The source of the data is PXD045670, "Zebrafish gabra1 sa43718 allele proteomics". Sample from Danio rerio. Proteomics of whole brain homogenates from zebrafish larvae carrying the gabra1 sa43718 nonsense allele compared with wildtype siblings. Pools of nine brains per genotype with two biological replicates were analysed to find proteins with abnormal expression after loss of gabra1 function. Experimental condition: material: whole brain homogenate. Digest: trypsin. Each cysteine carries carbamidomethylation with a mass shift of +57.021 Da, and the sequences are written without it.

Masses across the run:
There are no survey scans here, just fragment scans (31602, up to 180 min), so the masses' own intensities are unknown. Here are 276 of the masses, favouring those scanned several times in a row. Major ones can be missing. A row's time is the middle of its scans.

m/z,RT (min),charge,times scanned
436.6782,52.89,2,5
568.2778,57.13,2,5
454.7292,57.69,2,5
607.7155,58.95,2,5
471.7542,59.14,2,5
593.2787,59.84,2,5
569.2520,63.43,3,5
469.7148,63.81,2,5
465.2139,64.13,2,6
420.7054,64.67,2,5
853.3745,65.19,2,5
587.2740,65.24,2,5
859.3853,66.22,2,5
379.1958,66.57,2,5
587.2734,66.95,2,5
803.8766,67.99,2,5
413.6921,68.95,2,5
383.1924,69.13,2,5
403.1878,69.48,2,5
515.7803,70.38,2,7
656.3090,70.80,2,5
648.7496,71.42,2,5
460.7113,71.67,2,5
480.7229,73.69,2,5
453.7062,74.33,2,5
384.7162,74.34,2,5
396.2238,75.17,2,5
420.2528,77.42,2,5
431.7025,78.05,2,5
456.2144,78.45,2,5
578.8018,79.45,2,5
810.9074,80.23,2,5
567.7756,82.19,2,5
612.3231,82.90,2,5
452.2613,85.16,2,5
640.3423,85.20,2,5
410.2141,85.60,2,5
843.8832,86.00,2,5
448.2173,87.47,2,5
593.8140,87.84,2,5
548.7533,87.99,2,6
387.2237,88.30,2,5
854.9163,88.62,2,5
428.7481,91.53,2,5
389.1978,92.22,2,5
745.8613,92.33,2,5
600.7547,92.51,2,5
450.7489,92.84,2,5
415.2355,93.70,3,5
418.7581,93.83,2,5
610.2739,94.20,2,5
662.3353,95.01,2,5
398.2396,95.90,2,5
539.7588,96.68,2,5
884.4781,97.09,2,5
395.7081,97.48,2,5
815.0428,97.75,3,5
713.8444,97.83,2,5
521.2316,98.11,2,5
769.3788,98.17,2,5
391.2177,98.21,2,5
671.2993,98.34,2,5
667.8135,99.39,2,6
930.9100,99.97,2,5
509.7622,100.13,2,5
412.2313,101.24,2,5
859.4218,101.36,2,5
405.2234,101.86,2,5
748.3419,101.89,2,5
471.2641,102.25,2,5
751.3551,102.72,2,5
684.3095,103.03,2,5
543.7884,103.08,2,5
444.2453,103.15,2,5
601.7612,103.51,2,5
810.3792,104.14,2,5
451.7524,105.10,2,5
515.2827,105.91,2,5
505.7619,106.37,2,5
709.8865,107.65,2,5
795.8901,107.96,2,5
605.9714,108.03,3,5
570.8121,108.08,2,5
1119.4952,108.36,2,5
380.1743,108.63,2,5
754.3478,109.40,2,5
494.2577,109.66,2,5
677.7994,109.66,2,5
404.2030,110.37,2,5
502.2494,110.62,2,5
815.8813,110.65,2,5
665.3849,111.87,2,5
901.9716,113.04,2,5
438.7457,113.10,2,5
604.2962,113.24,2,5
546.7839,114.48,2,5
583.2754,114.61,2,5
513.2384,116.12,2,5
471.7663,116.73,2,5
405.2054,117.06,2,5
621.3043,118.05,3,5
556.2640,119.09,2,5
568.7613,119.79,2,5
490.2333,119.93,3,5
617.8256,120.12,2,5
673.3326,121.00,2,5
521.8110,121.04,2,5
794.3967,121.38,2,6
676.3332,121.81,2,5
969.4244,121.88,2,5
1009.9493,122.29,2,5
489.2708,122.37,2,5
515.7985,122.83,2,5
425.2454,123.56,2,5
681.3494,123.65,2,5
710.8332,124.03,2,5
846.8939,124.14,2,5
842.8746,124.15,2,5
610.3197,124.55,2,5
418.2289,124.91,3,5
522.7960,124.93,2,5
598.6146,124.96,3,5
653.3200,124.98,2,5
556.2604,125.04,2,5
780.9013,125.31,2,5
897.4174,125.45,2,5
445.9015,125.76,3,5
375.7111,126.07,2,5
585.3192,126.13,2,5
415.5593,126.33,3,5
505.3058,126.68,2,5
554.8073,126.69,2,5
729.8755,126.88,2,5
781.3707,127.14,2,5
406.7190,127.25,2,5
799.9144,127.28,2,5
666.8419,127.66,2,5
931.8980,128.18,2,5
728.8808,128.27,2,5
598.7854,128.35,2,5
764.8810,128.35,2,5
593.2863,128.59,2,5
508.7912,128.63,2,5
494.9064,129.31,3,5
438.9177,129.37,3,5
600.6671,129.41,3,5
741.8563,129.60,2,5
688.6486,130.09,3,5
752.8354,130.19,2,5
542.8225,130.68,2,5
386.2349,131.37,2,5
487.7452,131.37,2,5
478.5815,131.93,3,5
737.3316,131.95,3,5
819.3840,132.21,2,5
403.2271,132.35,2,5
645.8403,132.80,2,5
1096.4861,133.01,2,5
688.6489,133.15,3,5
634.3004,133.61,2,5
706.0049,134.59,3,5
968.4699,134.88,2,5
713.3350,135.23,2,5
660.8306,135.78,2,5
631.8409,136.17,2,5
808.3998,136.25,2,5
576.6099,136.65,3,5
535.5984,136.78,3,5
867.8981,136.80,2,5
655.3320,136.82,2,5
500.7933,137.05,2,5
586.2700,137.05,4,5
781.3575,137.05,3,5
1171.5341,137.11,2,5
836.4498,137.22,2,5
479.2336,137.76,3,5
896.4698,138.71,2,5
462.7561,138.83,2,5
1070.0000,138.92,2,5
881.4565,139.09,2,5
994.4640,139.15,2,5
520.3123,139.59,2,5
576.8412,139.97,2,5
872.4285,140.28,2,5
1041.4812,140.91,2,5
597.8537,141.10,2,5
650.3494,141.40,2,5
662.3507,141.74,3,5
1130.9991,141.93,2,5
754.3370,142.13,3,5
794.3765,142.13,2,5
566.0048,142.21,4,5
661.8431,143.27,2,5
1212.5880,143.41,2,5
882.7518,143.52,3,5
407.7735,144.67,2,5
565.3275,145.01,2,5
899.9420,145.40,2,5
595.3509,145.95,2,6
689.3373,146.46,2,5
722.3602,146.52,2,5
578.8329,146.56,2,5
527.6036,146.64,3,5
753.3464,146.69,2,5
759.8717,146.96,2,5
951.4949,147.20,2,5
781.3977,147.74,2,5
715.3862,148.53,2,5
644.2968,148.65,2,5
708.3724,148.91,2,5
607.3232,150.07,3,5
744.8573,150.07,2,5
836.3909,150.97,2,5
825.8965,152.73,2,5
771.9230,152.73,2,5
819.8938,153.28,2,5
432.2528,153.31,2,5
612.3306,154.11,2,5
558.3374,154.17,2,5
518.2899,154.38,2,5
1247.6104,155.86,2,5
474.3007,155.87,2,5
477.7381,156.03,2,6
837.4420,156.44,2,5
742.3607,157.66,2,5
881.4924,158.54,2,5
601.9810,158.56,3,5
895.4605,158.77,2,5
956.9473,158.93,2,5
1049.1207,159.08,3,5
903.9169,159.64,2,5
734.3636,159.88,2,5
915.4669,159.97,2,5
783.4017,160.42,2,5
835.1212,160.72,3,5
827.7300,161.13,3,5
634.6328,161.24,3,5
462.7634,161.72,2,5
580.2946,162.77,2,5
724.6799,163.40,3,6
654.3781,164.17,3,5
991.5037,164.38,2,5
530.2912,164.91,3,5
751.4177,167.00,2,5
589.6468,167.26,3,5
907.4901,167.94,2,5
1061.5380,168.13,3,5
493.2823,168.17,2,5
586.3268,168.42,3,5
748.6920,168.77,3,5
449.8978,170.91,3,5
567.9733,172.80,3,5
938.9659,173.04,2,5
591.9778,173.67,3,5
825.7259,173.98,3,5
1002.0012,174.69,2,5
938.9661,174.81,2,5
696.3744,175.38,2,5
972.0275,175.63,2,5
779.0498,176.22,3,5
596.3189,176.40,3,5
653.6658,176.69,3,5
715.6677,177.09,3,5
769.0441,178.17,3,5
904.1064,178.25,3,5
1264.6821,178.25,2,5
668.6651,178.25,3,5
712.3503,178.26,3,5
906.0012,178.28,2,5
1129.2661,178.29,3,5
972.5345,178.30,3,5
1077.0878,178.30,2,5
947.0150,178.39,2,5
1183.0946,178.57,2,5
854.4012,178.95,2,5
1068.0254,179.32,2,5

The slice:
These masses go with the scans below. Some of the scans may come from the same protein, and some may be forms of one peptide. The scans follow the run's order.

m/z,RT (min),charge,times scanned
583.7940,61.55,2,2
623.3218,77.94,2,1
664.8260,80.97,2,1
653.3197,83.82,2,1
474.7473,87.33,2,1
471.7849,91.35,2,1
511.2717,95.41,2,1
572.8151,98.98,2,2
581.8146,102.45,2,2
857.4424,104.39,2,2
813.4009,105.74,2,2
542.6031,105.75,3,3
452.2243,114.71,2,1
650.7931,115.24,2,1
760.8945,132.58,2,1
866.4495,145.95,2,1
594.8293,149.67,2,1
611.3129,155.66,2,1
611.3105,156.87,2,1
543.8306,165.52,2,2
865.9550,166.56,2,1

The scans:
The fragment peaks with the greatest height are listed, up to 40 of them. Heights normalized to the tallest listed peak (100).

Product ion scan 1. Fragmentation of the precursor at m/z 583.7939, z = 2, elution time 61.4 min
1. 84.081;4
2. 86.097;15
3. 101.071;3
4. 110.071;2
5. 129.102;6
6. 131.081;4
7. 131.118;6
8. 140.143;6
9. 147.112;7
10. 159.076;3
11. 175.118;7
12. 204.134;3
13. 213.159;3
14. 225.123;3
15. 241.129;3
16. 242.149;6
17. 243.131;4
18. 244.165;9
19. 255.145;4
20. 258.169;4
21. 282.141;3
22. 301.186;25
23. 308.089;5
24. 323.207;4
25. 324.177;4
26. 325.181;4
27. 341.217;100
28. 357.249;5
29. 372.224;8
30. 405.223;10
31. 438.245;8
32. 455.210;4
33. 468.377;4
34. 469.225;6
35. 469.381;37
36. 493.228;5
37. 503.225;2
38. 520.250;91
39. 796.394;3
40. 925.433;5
Assigned peaks: 147.112 y1; 438.245 y4; 796.394 y8; 925.433 y9; 242.149 b2; 129.102 y1-H2O; 225.123 b2-NH3; 84.081 immonium K-NH3; 86.097 immonium L/I; 101.071 immonium Q; 110.071 immonium H
Sequence: LQESGDVPGHK - 90%
Protein: Protein lin-7 homolog (lin7a, A0A8M2BC73)

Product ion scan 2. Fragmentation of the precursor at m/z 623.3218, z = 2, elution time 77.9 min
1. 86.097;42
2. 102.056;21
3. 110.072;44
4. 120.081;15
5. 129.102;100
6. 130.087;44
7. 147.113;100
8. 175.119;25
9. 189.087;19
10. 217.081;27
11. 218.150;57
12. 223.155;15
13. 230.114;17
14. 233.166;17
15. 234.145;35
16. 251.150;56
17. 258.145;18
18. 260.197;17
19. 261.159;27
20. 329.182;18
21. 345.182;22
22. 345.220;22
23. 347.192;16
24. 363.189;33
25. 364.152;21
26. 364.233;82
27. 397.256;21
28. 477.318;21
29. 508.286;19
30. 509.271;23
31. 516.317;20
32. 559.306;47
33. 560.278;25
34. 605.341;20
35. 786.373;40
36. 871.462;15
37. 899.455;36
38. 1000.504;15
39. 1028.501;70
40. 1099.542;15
Assigned peaks: 147.113 y1; 218.150 y2; 347.192 y3; 786.373 b7; 899.455 b8; 1028.501 b9; 1099.542 b10; 129.102 y1-H2O; 130.087 y1-NH3; 329.182 y3-H2O; 871.462 a8; 1000.504 a9; 86.097 immonium L/I; 102.056 immonium E
Sequence: VNREESAIEAK - 70%
Protein: Periplakin isoform X1 (ppl, A0AC58IPA3), if the peptide is right

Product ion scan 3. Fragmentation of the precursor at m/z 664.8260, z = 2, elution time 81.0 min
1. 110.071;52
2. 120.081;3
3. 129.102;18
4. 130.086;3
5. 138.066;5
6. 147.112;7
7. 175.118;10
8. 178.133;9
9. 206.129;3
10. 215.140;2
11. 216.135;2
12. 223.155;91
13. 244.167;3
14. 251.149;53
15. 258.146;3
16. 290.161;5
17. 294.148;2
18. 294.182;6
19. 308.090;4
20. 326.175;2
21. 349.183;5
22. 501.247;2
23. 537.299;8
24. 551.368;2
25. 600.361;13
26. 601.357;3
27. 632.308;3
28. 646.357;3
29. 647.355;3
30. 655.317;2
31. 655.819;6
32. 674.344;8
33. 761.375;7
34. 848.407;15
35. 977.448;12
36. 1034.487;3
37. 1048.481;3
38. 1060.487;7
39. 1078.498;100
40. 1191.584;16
Assigned peaks: 175.118 y1; 349.183 y3; 674.344 y6; 761.375 y7; 848.407 y8; 977.448 y9; 1078.498 y10; 1191.584 y11; 251.149 b2; 1060.487 y10-H2O; 223.155 a2; 655.819 parent-H2O 2+; 215.140 IT internal; 110.071 immonium H
Sequence: HITESSPVESSR - 99%
Protein: Periplakin isoform X1 (ppl, A0AC58IPA3)

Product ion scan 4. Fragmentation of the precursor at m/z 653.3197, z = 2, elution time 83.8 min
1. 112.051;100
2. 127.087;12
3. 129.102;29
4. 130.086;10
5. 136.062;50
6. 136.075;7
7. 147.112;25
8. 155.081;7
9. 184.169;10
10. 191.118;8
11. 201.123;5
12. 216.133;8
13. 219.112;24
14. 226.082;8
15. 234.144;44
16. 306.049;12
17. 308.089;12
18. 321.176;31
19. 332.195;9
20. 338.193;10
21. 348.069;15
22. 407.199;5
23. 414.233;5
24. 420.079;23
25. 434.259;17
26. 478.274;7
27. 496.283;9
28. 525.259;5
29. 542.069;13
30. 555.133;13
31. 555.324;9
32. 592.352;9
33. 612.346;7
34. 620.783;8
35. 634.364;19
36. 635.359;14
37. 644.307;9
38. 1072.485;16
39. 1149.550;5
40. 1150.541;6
Assigned peaks: 147.112 y1; 234.144 y2; 1072.485 b9; 129.102 y1-H2O; 130.086 y1-NH3; 216.133 y2-H2O; 414.233 y7-H2O 2+; 644.307 parent-H2O 2+
Sequence: ETDDVRQIDSK - 60%
Protein: Periplakin isoform X1 (ppl, A0AC58IPA3), if the peptide is right

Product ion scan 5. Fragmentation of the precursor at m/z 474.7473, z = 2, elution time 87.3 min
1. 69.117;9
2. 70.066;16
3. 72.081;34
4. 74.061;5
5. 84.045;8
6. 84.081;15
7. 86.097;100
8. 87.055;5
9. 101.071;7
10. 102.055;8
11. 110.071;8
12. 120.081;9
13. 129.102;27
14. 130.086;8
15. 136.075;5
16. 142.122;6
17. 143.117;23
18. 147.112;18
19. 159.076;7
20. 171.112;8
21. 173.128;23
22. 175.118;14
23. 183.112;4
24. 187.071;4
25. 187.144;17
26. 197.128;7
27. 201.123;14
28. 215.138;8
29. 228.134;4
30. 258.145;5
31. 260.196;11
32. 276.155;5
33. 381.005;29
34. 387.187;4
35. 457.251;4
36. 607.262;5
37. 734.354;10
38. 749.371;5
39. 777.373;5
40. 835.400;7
Assigned peaks: 147.112 y1; 276.155 y2; 734.354 y6; 835.400 y7; 215.138 b2; 129.102 y1-H2O; 130.086 y1-NH3; 258.145 y2-H2O; 387.187 y3-H2O; 197.128 b2-H2O; 187.144 a2; 74.061 immonium T; 84.045 immonium E-H2O; 84.081 immonium K-NH3; 86.097 immonium L/I; 102.055 immonium E
Sequence: ITSLEEEK - 99%
Protein: Periplakin isoform X1 (ppl, A0AC58IPA3)

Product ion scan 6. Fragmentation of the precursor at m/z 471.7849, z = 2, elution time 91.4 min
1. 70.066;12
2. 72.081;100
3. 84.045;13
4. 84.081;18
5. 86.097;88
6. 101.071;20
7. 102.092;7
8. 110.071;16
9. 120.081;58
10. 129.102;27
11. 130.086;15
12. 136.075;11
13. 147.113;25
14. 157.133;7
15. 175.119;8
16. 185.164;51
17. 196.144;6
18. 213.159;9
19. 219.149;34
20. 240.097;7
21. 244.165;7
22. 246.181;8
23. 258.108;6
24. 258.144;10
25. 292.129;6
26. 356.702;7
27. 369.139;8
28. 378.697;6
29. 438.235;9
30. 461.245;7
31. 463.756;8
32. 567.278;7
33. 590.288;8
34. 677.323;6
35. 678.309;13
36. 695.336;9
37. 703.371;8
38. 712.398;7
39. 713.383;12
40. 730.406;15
Assigned peaks: 147.113 y1; 246.181 y2; 730.406 y6; 213.159 b2; 129.102 y1-H2O; 130.086 y1-NH3; 712.398 y6-H2O; 713.383 y6-NH3; 356.702 y6-H2O 2+; 185.164 a2; 240.097 QE-H2O internal; 258.108 QE internal; 72.081 immonium V; 84.045 immonium E-H2O; 84.081 immonium K-NH3; 86.097 immonium L/I; 101.071 immonium Q
Sequence: LVQQEVVK - 90%
Protein: Periplakin isoform X1 (ppl, A0AC58IPA3)

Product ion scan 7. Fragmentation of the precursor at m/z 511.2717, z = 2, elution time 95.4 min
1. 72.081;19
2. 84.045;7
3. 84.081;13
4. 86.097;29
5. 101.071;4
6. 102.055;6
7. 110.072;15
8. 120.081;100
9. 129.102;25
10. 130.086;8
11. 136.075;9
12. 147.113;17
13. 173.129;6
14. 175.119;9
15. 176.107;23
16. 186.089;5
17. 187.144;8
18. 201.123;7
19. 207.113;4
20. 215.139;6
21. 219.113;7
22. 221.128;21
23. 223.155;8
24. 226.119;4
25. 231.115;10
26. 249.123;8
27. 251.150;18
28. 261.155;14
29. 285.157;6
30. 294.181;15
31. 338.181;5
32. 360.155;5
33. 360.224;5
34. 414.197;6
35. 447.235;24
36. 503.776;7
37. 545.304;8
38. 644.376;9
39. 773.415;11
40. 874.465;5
Assigned peaks: 147.113 y1; 261.155 y2; 360.224 y3; 545.304 y5; 644.376 y6; 773.415 y7; 874.465 y8; 249.123 b2; 129.102 y1-H2O; 130.086 y1-NH3; 231.115 b2-H2O; 360.155 b3-H2O; 221.128 a2; 186.089 NA internal; 285.157 VNA internal; 414.197 EVNA internal; 72.081 immonium V; 84.045 immonium E-H2O; 84.081 immonium K-NH3; 102.055 immonium E; 120.081 immonium F
Sequence: FTEVNAVNK - 99%
Protein: Periplakin isoform X1 (ppl, A0AC58IPA3)

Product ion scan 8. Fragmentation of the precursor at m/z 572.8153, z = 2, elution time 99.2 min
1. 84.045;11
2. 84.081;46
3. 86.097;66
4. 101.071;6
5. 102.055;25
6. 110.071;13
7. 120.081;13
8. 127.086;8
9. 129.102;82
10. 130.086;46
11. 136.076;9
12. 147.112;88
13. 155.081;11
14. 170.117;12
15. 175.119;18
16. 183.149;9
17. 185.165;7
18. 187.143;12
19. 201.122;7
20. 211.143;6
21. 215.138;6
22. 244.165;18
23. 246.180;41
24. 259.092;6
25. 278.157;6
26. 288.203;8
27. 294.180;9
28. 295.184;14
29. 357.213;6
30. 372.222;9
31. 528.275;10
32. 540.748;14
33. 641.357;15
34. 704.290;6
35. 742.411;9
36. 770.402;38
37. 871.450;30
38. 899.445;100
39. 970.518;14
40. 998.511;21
Assigned peaks: 147.112 y1; 246.180 y2; 528.275 b4; 641.357 b5; 770.402 b6; 899.445 b7; 998.511 b8; 129.102 y1-H2O; 130.086 y1-NH3; 357.213 y3-H2O; 742.411 a6; 871.450 a7; 970.518 a8; 259.092 EE internal; 84.045 immonium E-H2O; 84.081 immonium K-NH3; 86.097 immonium L/I; 102.055 immonium E
Sequence: LREELEEVK - 99%
Protein: Periplakin isoform X1 (ppl, A0AC58IPA3)

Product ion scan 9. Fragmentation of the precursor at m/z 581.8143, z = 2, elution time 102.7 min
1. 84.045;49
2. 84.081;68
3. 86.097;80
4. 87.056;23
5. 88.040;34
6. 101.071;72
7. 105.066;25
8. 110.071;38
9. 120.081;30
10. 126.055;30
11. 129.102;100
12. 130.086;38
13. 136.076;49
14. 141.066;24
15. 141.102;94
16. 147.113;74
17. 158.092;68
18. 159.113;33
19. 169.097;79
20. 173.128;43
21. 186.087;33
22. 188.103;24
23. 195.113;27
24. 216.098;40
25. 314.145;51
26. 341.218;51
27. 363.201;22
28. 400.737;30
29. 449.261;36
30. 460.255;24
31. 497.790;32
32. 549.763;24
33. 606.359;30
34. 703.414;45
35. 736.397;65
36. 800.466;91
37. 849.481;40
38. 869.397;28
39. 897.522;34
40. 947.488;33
Assigned peaks: 147.113 y1; 736.397 y6; 849.481 y7; 186.087 b2; 314.145 b3; 129.102 y1-H2O; 130.086 y1-NH3; 87.056 a1; 158.092 a2; 84.045 immonium Q-NH3; 84.081 immonium K-NH3; 86.097 immonium L/I; 101.071 immonium Q; 136.076 immonium Y
Sequence: NAQLYQQAVK - 90%
Protein: Periplakin isoform X1 (ppl, A0AC58IPA3)
Likely co-fragmented peptide: APPPPPPPAPPK, charge 2, m/z 581.84; its peaks: 169.097 b2; 341.218 y3; 363.201 b4; 460.255 b5; 606.359 y6; 703.414 y7; 800.466 y8; 897.522 y9

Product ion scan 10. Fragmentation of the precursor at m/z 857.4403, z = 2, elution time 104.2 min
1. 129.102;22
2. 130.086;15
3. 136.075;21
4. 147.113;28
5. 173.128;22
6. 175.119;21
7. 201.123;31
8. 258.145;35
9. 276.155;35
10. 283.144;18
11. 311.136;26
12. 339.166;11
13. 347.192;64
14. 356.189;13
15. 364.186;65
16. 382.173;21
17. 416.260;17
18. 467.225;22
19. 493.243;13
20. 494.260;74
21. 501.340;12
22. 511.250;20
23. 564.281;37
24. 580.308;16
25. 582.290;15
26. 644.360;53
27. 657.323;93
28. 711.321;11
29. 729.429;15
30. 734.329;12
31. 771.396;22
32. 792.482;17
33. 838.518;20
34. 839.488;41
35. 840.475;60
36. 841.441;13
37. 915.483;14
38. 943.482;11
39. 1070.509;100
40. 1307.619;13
Assigned peaks: 147.113 y1; 276.155 y2; 644.360 y6; 771.396 b7; 1070.509 b10; 129.102 y1-H2O; 130.086 y1-NH3; 258.145 y2-H2O; 582.290 b5-NH3; 1307.619 b13-H2O
Sequence: LAREETAPSDPASIEK - 90%
Protein: Periplakin isoform X1 (ppl, A0AC58IPA3)

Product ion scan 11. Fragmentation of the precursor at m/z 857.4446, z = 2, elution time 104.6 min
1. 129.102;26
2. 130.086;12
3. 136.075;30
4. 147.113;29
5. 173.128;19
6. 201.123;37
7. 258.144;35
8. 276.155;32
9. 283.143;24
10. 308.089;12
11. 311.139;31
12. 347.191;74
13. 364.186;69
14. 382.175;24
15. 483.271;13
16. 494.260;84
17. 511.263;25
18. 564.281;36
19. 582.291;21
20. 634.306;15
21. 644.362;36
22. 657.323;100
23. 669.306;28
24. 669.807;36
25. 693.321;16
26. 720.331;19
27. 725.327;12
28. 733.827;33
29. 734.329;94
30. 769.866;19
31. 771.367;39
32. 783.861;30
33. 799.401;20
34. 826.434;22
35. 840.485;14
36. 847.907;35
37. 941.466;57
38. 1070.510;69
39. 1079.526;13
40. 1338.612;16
Same precursor as scan 10 and at about the same time. Recurring here: scan 10's b10, y1, y2 and y6.
Assigned peaks: 147.113 y1; 276.155 y2; 644.362 y6; 1070.510 b10; 129.102 y1-H2O; 130.086 y1-NH3; 258.144 y2-H2O; 582.291 b5-NH3
Sequence: LAREETAPSDPASIEK - 60%
Protein: Periplakin isoform X1 (ppl, A0AC58IPA3), if the peptide is right

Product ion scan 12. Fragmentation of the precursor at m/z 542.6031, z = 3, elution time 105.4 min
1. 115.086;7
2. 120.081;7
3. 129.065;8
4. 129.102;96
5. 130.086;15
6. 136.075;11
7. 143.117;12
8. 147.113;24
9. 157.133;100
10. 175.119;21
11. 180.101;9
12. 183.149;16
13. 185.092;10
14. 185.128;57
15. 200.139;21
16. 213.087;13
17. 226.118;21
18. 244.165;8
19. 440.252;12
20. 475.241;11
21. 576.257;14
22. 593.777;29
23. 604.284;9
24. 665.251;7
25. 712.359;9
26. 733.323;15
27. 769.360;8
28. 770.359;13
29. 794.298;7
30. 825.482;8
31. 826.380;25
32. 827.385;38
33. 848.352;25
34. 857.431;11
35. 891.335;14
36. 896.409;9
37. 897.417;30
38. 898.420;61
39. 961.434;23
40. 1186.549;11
Assigned peaks: 175.119 y1; 475.241 y3; 604.284 y4; 733.323 y5; 848.352 y6; 961.434 y7; 1186.549 y9; 593.777 y9 2+; 440.252 b4; 136.075 immonium Y
Sequence: KVPDPQLDEEYHR - 99%
Protein: Periplakin isoform X1 (ppl, A0AC58IPA3)

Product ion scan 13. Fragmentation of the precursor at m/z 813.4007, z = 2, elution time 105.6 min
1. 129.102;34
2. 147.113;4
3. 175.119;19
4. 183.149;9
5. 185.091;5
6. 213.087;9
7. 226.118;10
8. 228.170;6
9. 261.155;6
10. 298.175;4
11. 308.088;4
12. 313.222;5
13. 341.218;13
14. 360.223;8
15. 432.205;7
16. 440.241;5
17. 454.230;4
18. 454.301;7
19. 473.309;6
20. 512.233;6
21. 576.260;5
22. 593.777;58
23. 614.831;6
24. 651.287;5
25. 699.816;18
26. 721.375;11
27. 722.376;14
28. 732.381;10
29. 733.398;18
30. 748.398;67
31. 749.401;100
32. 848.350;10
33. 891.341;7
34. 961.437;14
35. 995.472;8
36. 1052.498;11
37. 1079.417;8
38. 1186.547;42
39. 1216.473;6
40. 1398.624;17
The same neutral mass as scan 12, in a different charge state and at about the same time. Shared peaks include scan 12's y1, y6, y7, y9 and y9 2+.
Assigned peaks: 175.119 y1; 848.350 y6; 961.437 y7; 1186.547 y9; 593.777 y9 2+; 651.287 y10 2+; 1398.624 y11; 699.816 y11 2+; 228.170 b2; 454.230 DPQL internal
Sequence: KVPDPQLDEEYHR - 99%
Protein: Periplakin isoform X1 (ppl, A0AC58IPA3)

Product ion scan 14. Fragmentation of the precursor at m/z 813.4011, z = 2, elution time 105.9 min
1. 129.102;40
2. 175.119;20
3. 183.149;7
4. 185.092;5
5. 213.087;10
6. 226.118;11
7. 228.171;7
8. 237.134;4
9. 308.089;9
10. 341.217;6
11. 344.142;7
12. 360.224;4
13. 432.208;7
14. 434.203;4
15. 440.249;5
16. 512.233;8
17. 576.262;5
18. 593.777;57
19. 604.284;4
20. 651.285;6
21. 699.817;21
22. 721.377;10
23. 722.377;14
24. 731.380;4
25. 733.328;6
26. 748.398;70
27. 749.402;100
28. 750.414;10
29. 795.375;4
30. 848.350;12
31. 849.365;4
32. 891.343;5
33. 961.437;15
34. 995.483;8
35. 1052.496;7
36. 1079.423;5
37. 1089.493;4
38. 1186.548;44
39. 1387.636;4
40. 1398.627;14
The same neutral mass as scan 12, in a different charge state. The peaks in common include scan 12's b4, y1, y4, y5, y6, y7, y9 and y9 2+.
Assigned peaks: 175.119 y1; 604.284 y4; 733.328 y5; 848.350 y6; 961.437 y7; 1089.493 y8; 1186.548 y9; 593.777 y9 2+; 651.285 y10 2+; 1398.627 y11; 699.817 y11 2+; 228.171 b2; 440.249 b4
Sequence: KVPDPQLDEEYHR - 99%
Protein: Periplakin isoform X1 (ppl, A0AC58IPA3)

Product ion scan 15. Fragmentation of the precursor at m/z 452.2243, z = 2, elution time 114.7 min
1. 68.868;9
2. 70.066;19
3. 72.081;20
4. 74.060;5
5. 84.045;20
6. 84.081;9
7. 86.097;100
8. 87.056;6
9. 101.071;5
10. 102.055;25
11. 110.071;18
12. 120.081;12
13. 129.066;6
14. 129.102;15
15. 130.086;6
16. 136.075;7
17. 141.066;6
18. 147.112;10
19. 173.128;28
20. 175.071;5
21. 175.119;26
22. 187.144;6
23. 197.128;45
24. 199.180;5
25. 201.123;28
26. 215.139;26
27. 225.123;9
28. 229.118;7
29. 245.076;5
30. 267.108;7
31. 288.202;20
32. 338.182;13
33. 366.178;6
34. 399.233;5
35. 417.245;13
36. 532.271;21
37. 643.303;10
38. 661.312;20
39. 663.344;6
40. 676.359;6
Assigned peaks: 175.119 y1; 288.202 y2; 417.245 y3; 532.271 y4; 661.312 y5; 399.233 y3-H2O; 643.303 y5-H2O; 225.123 b2-H2O; 102.055 a1; 215.139 a2; 245.076 ED internal; 84.045 immonium E-H2O; 86.097 immonium L/I
Sequence: ELEDELR - 99%
Protein: Periplakin isoform X1 (ppl, A0AC58IPA3)

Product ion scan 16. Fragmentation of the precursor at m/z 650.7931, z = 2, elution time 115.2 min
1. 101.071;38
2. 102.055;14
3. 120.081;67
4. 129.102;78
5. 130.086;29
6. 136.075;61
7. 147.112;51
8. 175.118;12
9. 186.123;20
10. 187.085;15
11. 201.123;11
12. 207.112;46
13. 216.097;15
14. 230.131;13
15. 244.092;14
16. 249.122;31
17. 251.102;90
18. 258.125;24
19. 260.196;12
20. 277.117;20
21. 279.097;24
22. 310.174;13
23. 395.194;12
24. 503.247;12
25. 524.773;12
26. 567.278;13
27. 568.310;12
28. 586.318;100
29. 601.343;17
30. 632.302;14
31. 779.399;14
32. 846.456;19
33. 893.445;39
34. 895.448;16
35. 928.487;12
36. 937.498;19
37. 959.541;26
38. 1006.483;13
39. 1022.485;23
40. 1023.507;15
Assigned peaks: 147.112 y1; 779.399 y6; 893.445 y7; 1022.485 y8; 279.097 b2; 129.102 y1-H2O; 130.086 y1-NH3; 251.102 a2; 102.055 immonium E; 120.081 immonium F; 136.075 immonium Y
Sequence: DYENEAERFK - 90%
Protein: Periplakin isoform X1 (ppl, A0AC58IPA3)

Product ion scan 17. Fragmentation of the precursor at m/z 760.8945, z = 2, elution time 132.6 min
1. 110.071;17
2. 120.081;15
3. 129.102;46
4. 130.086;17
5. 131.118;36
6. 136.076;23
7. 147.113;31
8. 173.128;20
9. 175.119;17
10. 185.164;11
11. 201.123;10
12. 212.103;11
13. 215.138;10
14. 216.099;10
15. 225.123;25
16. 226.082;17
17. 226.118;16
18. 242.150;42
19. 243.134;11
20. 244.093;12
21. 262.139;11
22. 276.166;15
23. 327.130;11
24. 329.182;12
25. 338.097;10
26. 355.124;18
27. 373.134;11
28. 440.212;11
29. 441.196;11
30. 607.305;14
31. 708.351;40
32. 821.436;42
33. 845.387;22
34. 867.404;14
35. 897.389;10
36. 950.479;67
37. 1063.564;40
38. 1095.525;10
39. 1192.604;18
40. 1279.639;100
Assigned peaks: 175.119 y1; 276.166 y2; 607.305 y5; 708.351 y6; 821.436 y7; 950.479 y8; 1063.564 y9; 1192.604 y10; 1279.639 y11; 242.150 b2; 329.182 b3; 225.123 b2-NH3; 440.212 b4-H2O; 441.196 b4-NH3; 215.138 IT internal; 216.099 QS internal; 243.134 EI internal
Sequence: LQSEIEITTTETR - 99%
Protein: Periplakin isoform X1 (ppl, A0AC58IPA3)

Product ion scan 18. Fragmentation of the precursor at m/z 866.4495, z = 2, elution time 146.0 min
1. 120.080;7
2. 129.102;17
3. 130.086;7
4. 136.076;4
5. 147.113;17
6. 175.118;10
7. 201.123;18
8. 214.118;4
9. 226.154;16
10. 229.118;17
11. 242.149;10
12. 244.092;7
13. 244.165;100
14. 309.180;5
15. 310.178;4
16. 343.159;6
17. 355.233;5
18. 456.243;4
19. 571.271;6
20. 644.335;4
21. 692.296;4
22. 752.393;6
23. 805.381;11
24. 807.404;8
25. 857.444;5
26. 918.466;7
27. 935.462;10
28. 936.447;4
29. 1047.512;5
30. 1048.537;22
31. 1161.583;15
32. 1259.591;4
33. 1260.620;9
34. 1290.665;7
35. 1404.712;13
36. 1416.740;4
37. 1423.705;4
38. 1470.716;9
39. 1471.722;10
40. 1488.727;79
Assigned peaks: 147.113 y1; 244.165 y2; 644.335 y5; 807.404 y6; 935.462 y7; 1048.537 y8; 1290.665 y10; 1404.712 y11; 752.393 y12 2+; 229.118 b2; 571.271 b5; 1488.727 b12; 129.102 y1-H2O; 130.086 y1-NH3; 226.154 y2-H2O; 310.178 b3-H2O; 1470.716 b12-H2O; 201.123 a2; 857.444 parent-H2O 2+; 214.118 VN internal; 242.149 LQ internal; 244.092 NE internal; 343.159 VNE internal; 355.233 ILQ internal; 456.243 VNEI internal; 136.076 immonium Y; 1471.722 b12-H2O 13C
Sequence: EVVNEILQYREDPK - 99%
Protein: Periplakin isoform X1 (ppl, A0AC58IPA3)

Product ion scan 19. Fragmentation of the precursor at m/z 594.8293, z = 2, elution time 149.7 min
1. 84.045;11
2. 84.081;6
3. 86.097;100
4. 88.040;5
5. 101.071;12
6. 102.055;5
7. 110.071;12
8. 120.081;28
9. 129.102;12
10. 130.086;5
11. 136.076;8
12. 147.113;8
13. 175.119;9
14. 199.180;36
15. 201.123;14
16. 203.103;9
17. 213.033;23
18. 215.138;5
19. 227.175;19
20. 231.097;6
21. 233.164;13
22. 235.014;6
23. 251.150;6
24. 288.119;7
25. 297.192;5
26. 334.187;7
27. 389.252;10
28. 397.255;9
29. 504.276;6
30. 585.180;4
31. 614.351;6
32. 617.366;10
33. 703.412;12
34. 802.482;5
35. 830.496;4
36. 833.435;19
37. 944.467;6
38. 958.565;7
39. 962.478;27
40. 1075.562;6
Assigned peaks: 175.119 y1; 389.252 y3; 504.276 y4; 617.366 y5; 833.435 y7; 962.478 y8; 1075.562 y9; 227.175 b2; 944.467 y8-H2O; 199.180 a2; 215.138 TL internal; 84.045 immonium E-H2O; 86.097 immonium L/I; 88.040 immonium D; 102.055 immonium E
Sequence: ILESELDTLR - 99%
Protein: Periplakin isoform X1 (ppl, A0AC58IPA3)

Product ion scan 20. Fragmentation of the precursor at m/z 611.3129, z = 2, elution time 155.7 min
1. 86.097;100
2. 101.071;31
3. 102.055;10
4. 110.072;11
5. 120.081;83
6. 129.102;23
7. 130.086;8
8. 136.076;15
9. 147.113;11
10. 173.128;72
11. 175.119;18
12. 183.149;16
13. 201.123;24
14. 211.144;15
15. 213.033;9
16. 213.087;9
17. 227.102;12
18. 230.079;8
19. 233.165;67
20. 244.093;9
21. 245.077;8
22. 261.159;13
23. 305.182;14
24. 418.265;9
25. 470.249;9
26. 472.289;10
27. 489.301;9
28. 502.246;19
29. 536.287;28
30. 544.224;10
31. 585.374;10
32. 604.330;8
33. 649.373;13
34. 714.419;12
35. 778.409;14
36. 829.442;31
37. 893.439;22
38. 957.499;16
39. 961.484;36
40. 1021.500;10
Assigned peaks: 175.119 y1; 536.287 y4; 649.373 y5; 778.409 y6; 893.439 y7; 1021.500 y8; 201.123 b2; 472.289 y4-CH4SO; 585.374 y5-CH4SO; 714.419 y6-CH4SO; 829.442 y7-CH4SO; 957.499 y8-CH4SO; 502.246 y8-H2O 2+; 173.128 a2; 86.097 immonium L/I; 101.071 immonium Q; 102.055 immonium E
Sequence: SLQDELTM[Oxidation]LR - 99%
Protein: Periplakin isoform X1 (ppl, A0AC58IPA3)

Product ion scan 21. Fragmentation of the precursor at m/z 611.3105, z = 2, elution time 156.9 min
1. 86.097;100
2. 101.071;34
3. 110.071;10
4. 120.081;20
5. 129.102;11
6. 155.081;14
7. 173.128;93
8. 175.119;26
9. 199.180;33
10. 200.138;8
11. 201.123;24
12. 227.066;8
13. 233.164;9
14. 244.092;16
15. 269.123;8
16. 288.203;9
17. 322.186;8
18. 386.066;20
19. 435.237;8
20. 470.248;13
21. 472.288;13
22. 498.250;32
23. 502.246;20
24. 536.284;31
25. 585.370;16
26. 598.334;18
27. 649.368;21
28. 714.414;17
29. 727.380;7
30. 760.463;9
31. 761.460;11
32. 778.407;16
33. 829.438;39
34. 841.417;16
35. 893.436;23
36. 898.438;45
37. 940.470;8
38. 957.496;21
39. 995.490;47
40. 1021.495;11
Same precursor as scan 20. Shared peaks include that scan's b2, y1, y4, y5, y6, y7 and y8.
Assigned peaks: 175.119 y1; 288.203 y2; 435.237 y3; 536.284 y4; 649.368 y5; 778.407 y6; 893.436 y7; 1021.495 y8; 201.123 b2; 472.288 y4-CH4SO; 585.370 y5-CH4SO; 714.414 y6-CH4SO; 829.438 y7-CH4SO; 957.496 y8-CH4SO; 502.246 y8-H2O 2+; 173.128 a2; 244.092 QD internal; 86.097 immonium L/I; 101.071 immonium Q
Sequence: SLQDELTM[Oxidation]LR - 99%
Protein: Periplakin isoform X1 (ppl, A0AC58IPA3)
Likely co-fragmented peptide: LLPGNEYIFR, charge 2, m/z 611.33; its peaks: 322.186 y2; 598.334 y4; 727.380 y5; 841.417 y6; 898.438 y7; 995.490 y8

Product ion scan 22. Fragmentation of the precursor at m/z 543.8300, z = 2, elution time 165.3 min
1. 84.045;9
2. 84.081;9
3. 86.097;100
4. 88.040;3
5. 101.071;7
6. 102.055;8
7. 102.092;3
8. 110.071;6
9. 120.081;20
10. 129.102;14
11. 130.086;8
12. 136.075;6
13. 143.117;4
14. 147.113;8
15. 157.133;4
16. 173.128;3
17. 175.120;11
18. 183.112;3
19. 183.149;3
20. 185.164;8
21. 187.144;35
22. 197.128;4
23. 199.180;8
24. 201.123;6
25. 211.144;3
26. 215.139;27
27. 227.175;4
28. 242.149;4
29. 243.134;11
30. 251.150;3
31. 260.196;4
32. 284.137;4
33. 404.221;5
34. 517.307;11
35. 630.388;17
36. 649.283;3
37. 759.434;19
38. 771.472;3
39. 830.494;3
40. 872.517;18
Assigned peaks: 175.120 y1; 771.472 y7; 872.517 y8; 215.139 b2; 197.128 b2-H2O; 187.144 a2; 183.149 LP-CO internal; 211.144 LP internal; 86.097 immonium L/I
Sequence: TITTTALPIR - 40%; else ITIAAYPPLK - 10%
Protein: Uncharacterized protein (LOC100535405, A0AC58HWE0), if the peptide is right

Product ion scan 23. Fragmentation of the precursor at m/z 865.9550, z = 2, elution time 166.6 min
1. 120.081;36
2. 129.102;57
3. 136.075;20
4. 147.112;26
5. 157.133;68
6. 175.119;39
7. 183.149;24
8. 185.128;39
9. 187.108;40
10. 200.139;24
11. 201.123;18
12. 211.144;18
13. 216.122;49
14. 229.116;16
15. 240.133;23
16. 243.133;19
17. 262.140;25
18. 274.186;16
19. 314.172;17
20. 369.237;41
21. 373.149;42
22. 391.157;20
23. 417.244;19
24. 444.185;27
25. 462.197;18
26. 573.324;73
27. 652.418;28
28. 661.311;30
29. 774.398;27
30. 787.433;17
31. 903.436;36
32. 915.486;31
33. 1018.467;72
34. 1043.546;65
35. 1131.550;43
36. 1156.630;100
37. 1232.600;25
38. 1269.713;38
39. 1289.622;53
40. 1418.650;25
Assigned peaks: 175.119 y1; 417.244 y3; 787.433 y6; 915.486 y7; 1043.546 y8; 1156.630 y9; 1269.713 y10; 391.157 b3; 462.197 b4; 373.149 b3-H2O; 444.185 b4-H2O; 120.081 immonium F
Sequence: EFNALLQQQEILER - 99%
Protein: Periplakin isoform X1 (ppl, A0AC58IPA3)
Likely co-fragmented peptide: AIEEGTLDEIEEEVR, charge 2, m/z 866.41; its peaks: 185.128 b2; 274.186 y2; 314.172 b3; 661.311 y5; 774.398 y6; 903.436 y7; 1018.467 y8; 1131.550 y9; 1232.600 y10; 1289.622 y11

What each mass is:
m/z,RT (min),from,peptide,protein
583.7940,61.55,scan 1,LQESGDVPGHK,lin7a
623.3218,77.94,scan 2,VNREESAIEAK (uncertain),"ppl, if the peptide is right"
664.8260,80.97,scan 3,HITESSPVESSR,ppl
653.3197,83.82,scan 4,ETDDVRQIDSK (uncertain),"ppl, if the peptide is right"
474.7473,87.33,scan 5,ITSLEEEK,ppl
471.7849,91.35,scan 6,LVQQEVVK,ppl
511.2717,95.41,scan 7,FTEVNAVNK,ppl
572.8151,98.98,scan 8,LREELEEVK,ppl
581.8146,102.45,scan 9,NAQLYQQAVK,ppl
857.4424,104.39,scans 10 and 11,LAREETAPSDPASIEK,ppl
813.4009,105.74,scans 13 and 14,KVPDPQLDEEYHR,ppl
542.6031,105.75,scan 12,KVPDPQLDEEYHR,ppl
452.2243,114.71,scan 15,ELEDELR,ppl
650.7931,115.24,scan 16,DYENEAERFK,ppl
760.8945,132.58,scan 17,LQSEIEITTTETR,ppl
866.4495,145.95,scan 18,EVVNEILQYREDPK,ppl
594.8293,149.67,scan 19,ILESELDTLR,ppl
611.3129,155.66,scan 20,SLQDELTM[Oxidation]LR,ppl
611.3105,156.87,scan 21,SLQDELTM[Oxidation]LR,ppl
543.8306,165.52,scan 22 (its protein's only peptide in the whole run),TITTTALPIR (only a guess),"Uncharacterized protein (A0AC58HWE0), if the peptide is right (rests on one peptide)"
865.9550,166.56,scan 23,EFNALLQQQEILER,ppl

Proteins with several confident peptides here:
- Scans 3, 5, 6, 7, 8, 9, 10, 12, 13, 14, 15, 16, 17, 18, 19, 20, 21 and 23: 15 peptides of Periplakin isoform X1 (ppl, A0AC58IPA3). These scans cover residues 643-658, 798-817, 854-862, 948-960, 974-983, 1021-1029, 1094-1100, 1166-1173, 1219-1228, 1298-1311, 1358-1365, 1487-1500 and 1591-1615 of its 1766 residues. Scans 2, 4 and 11 may belong here too.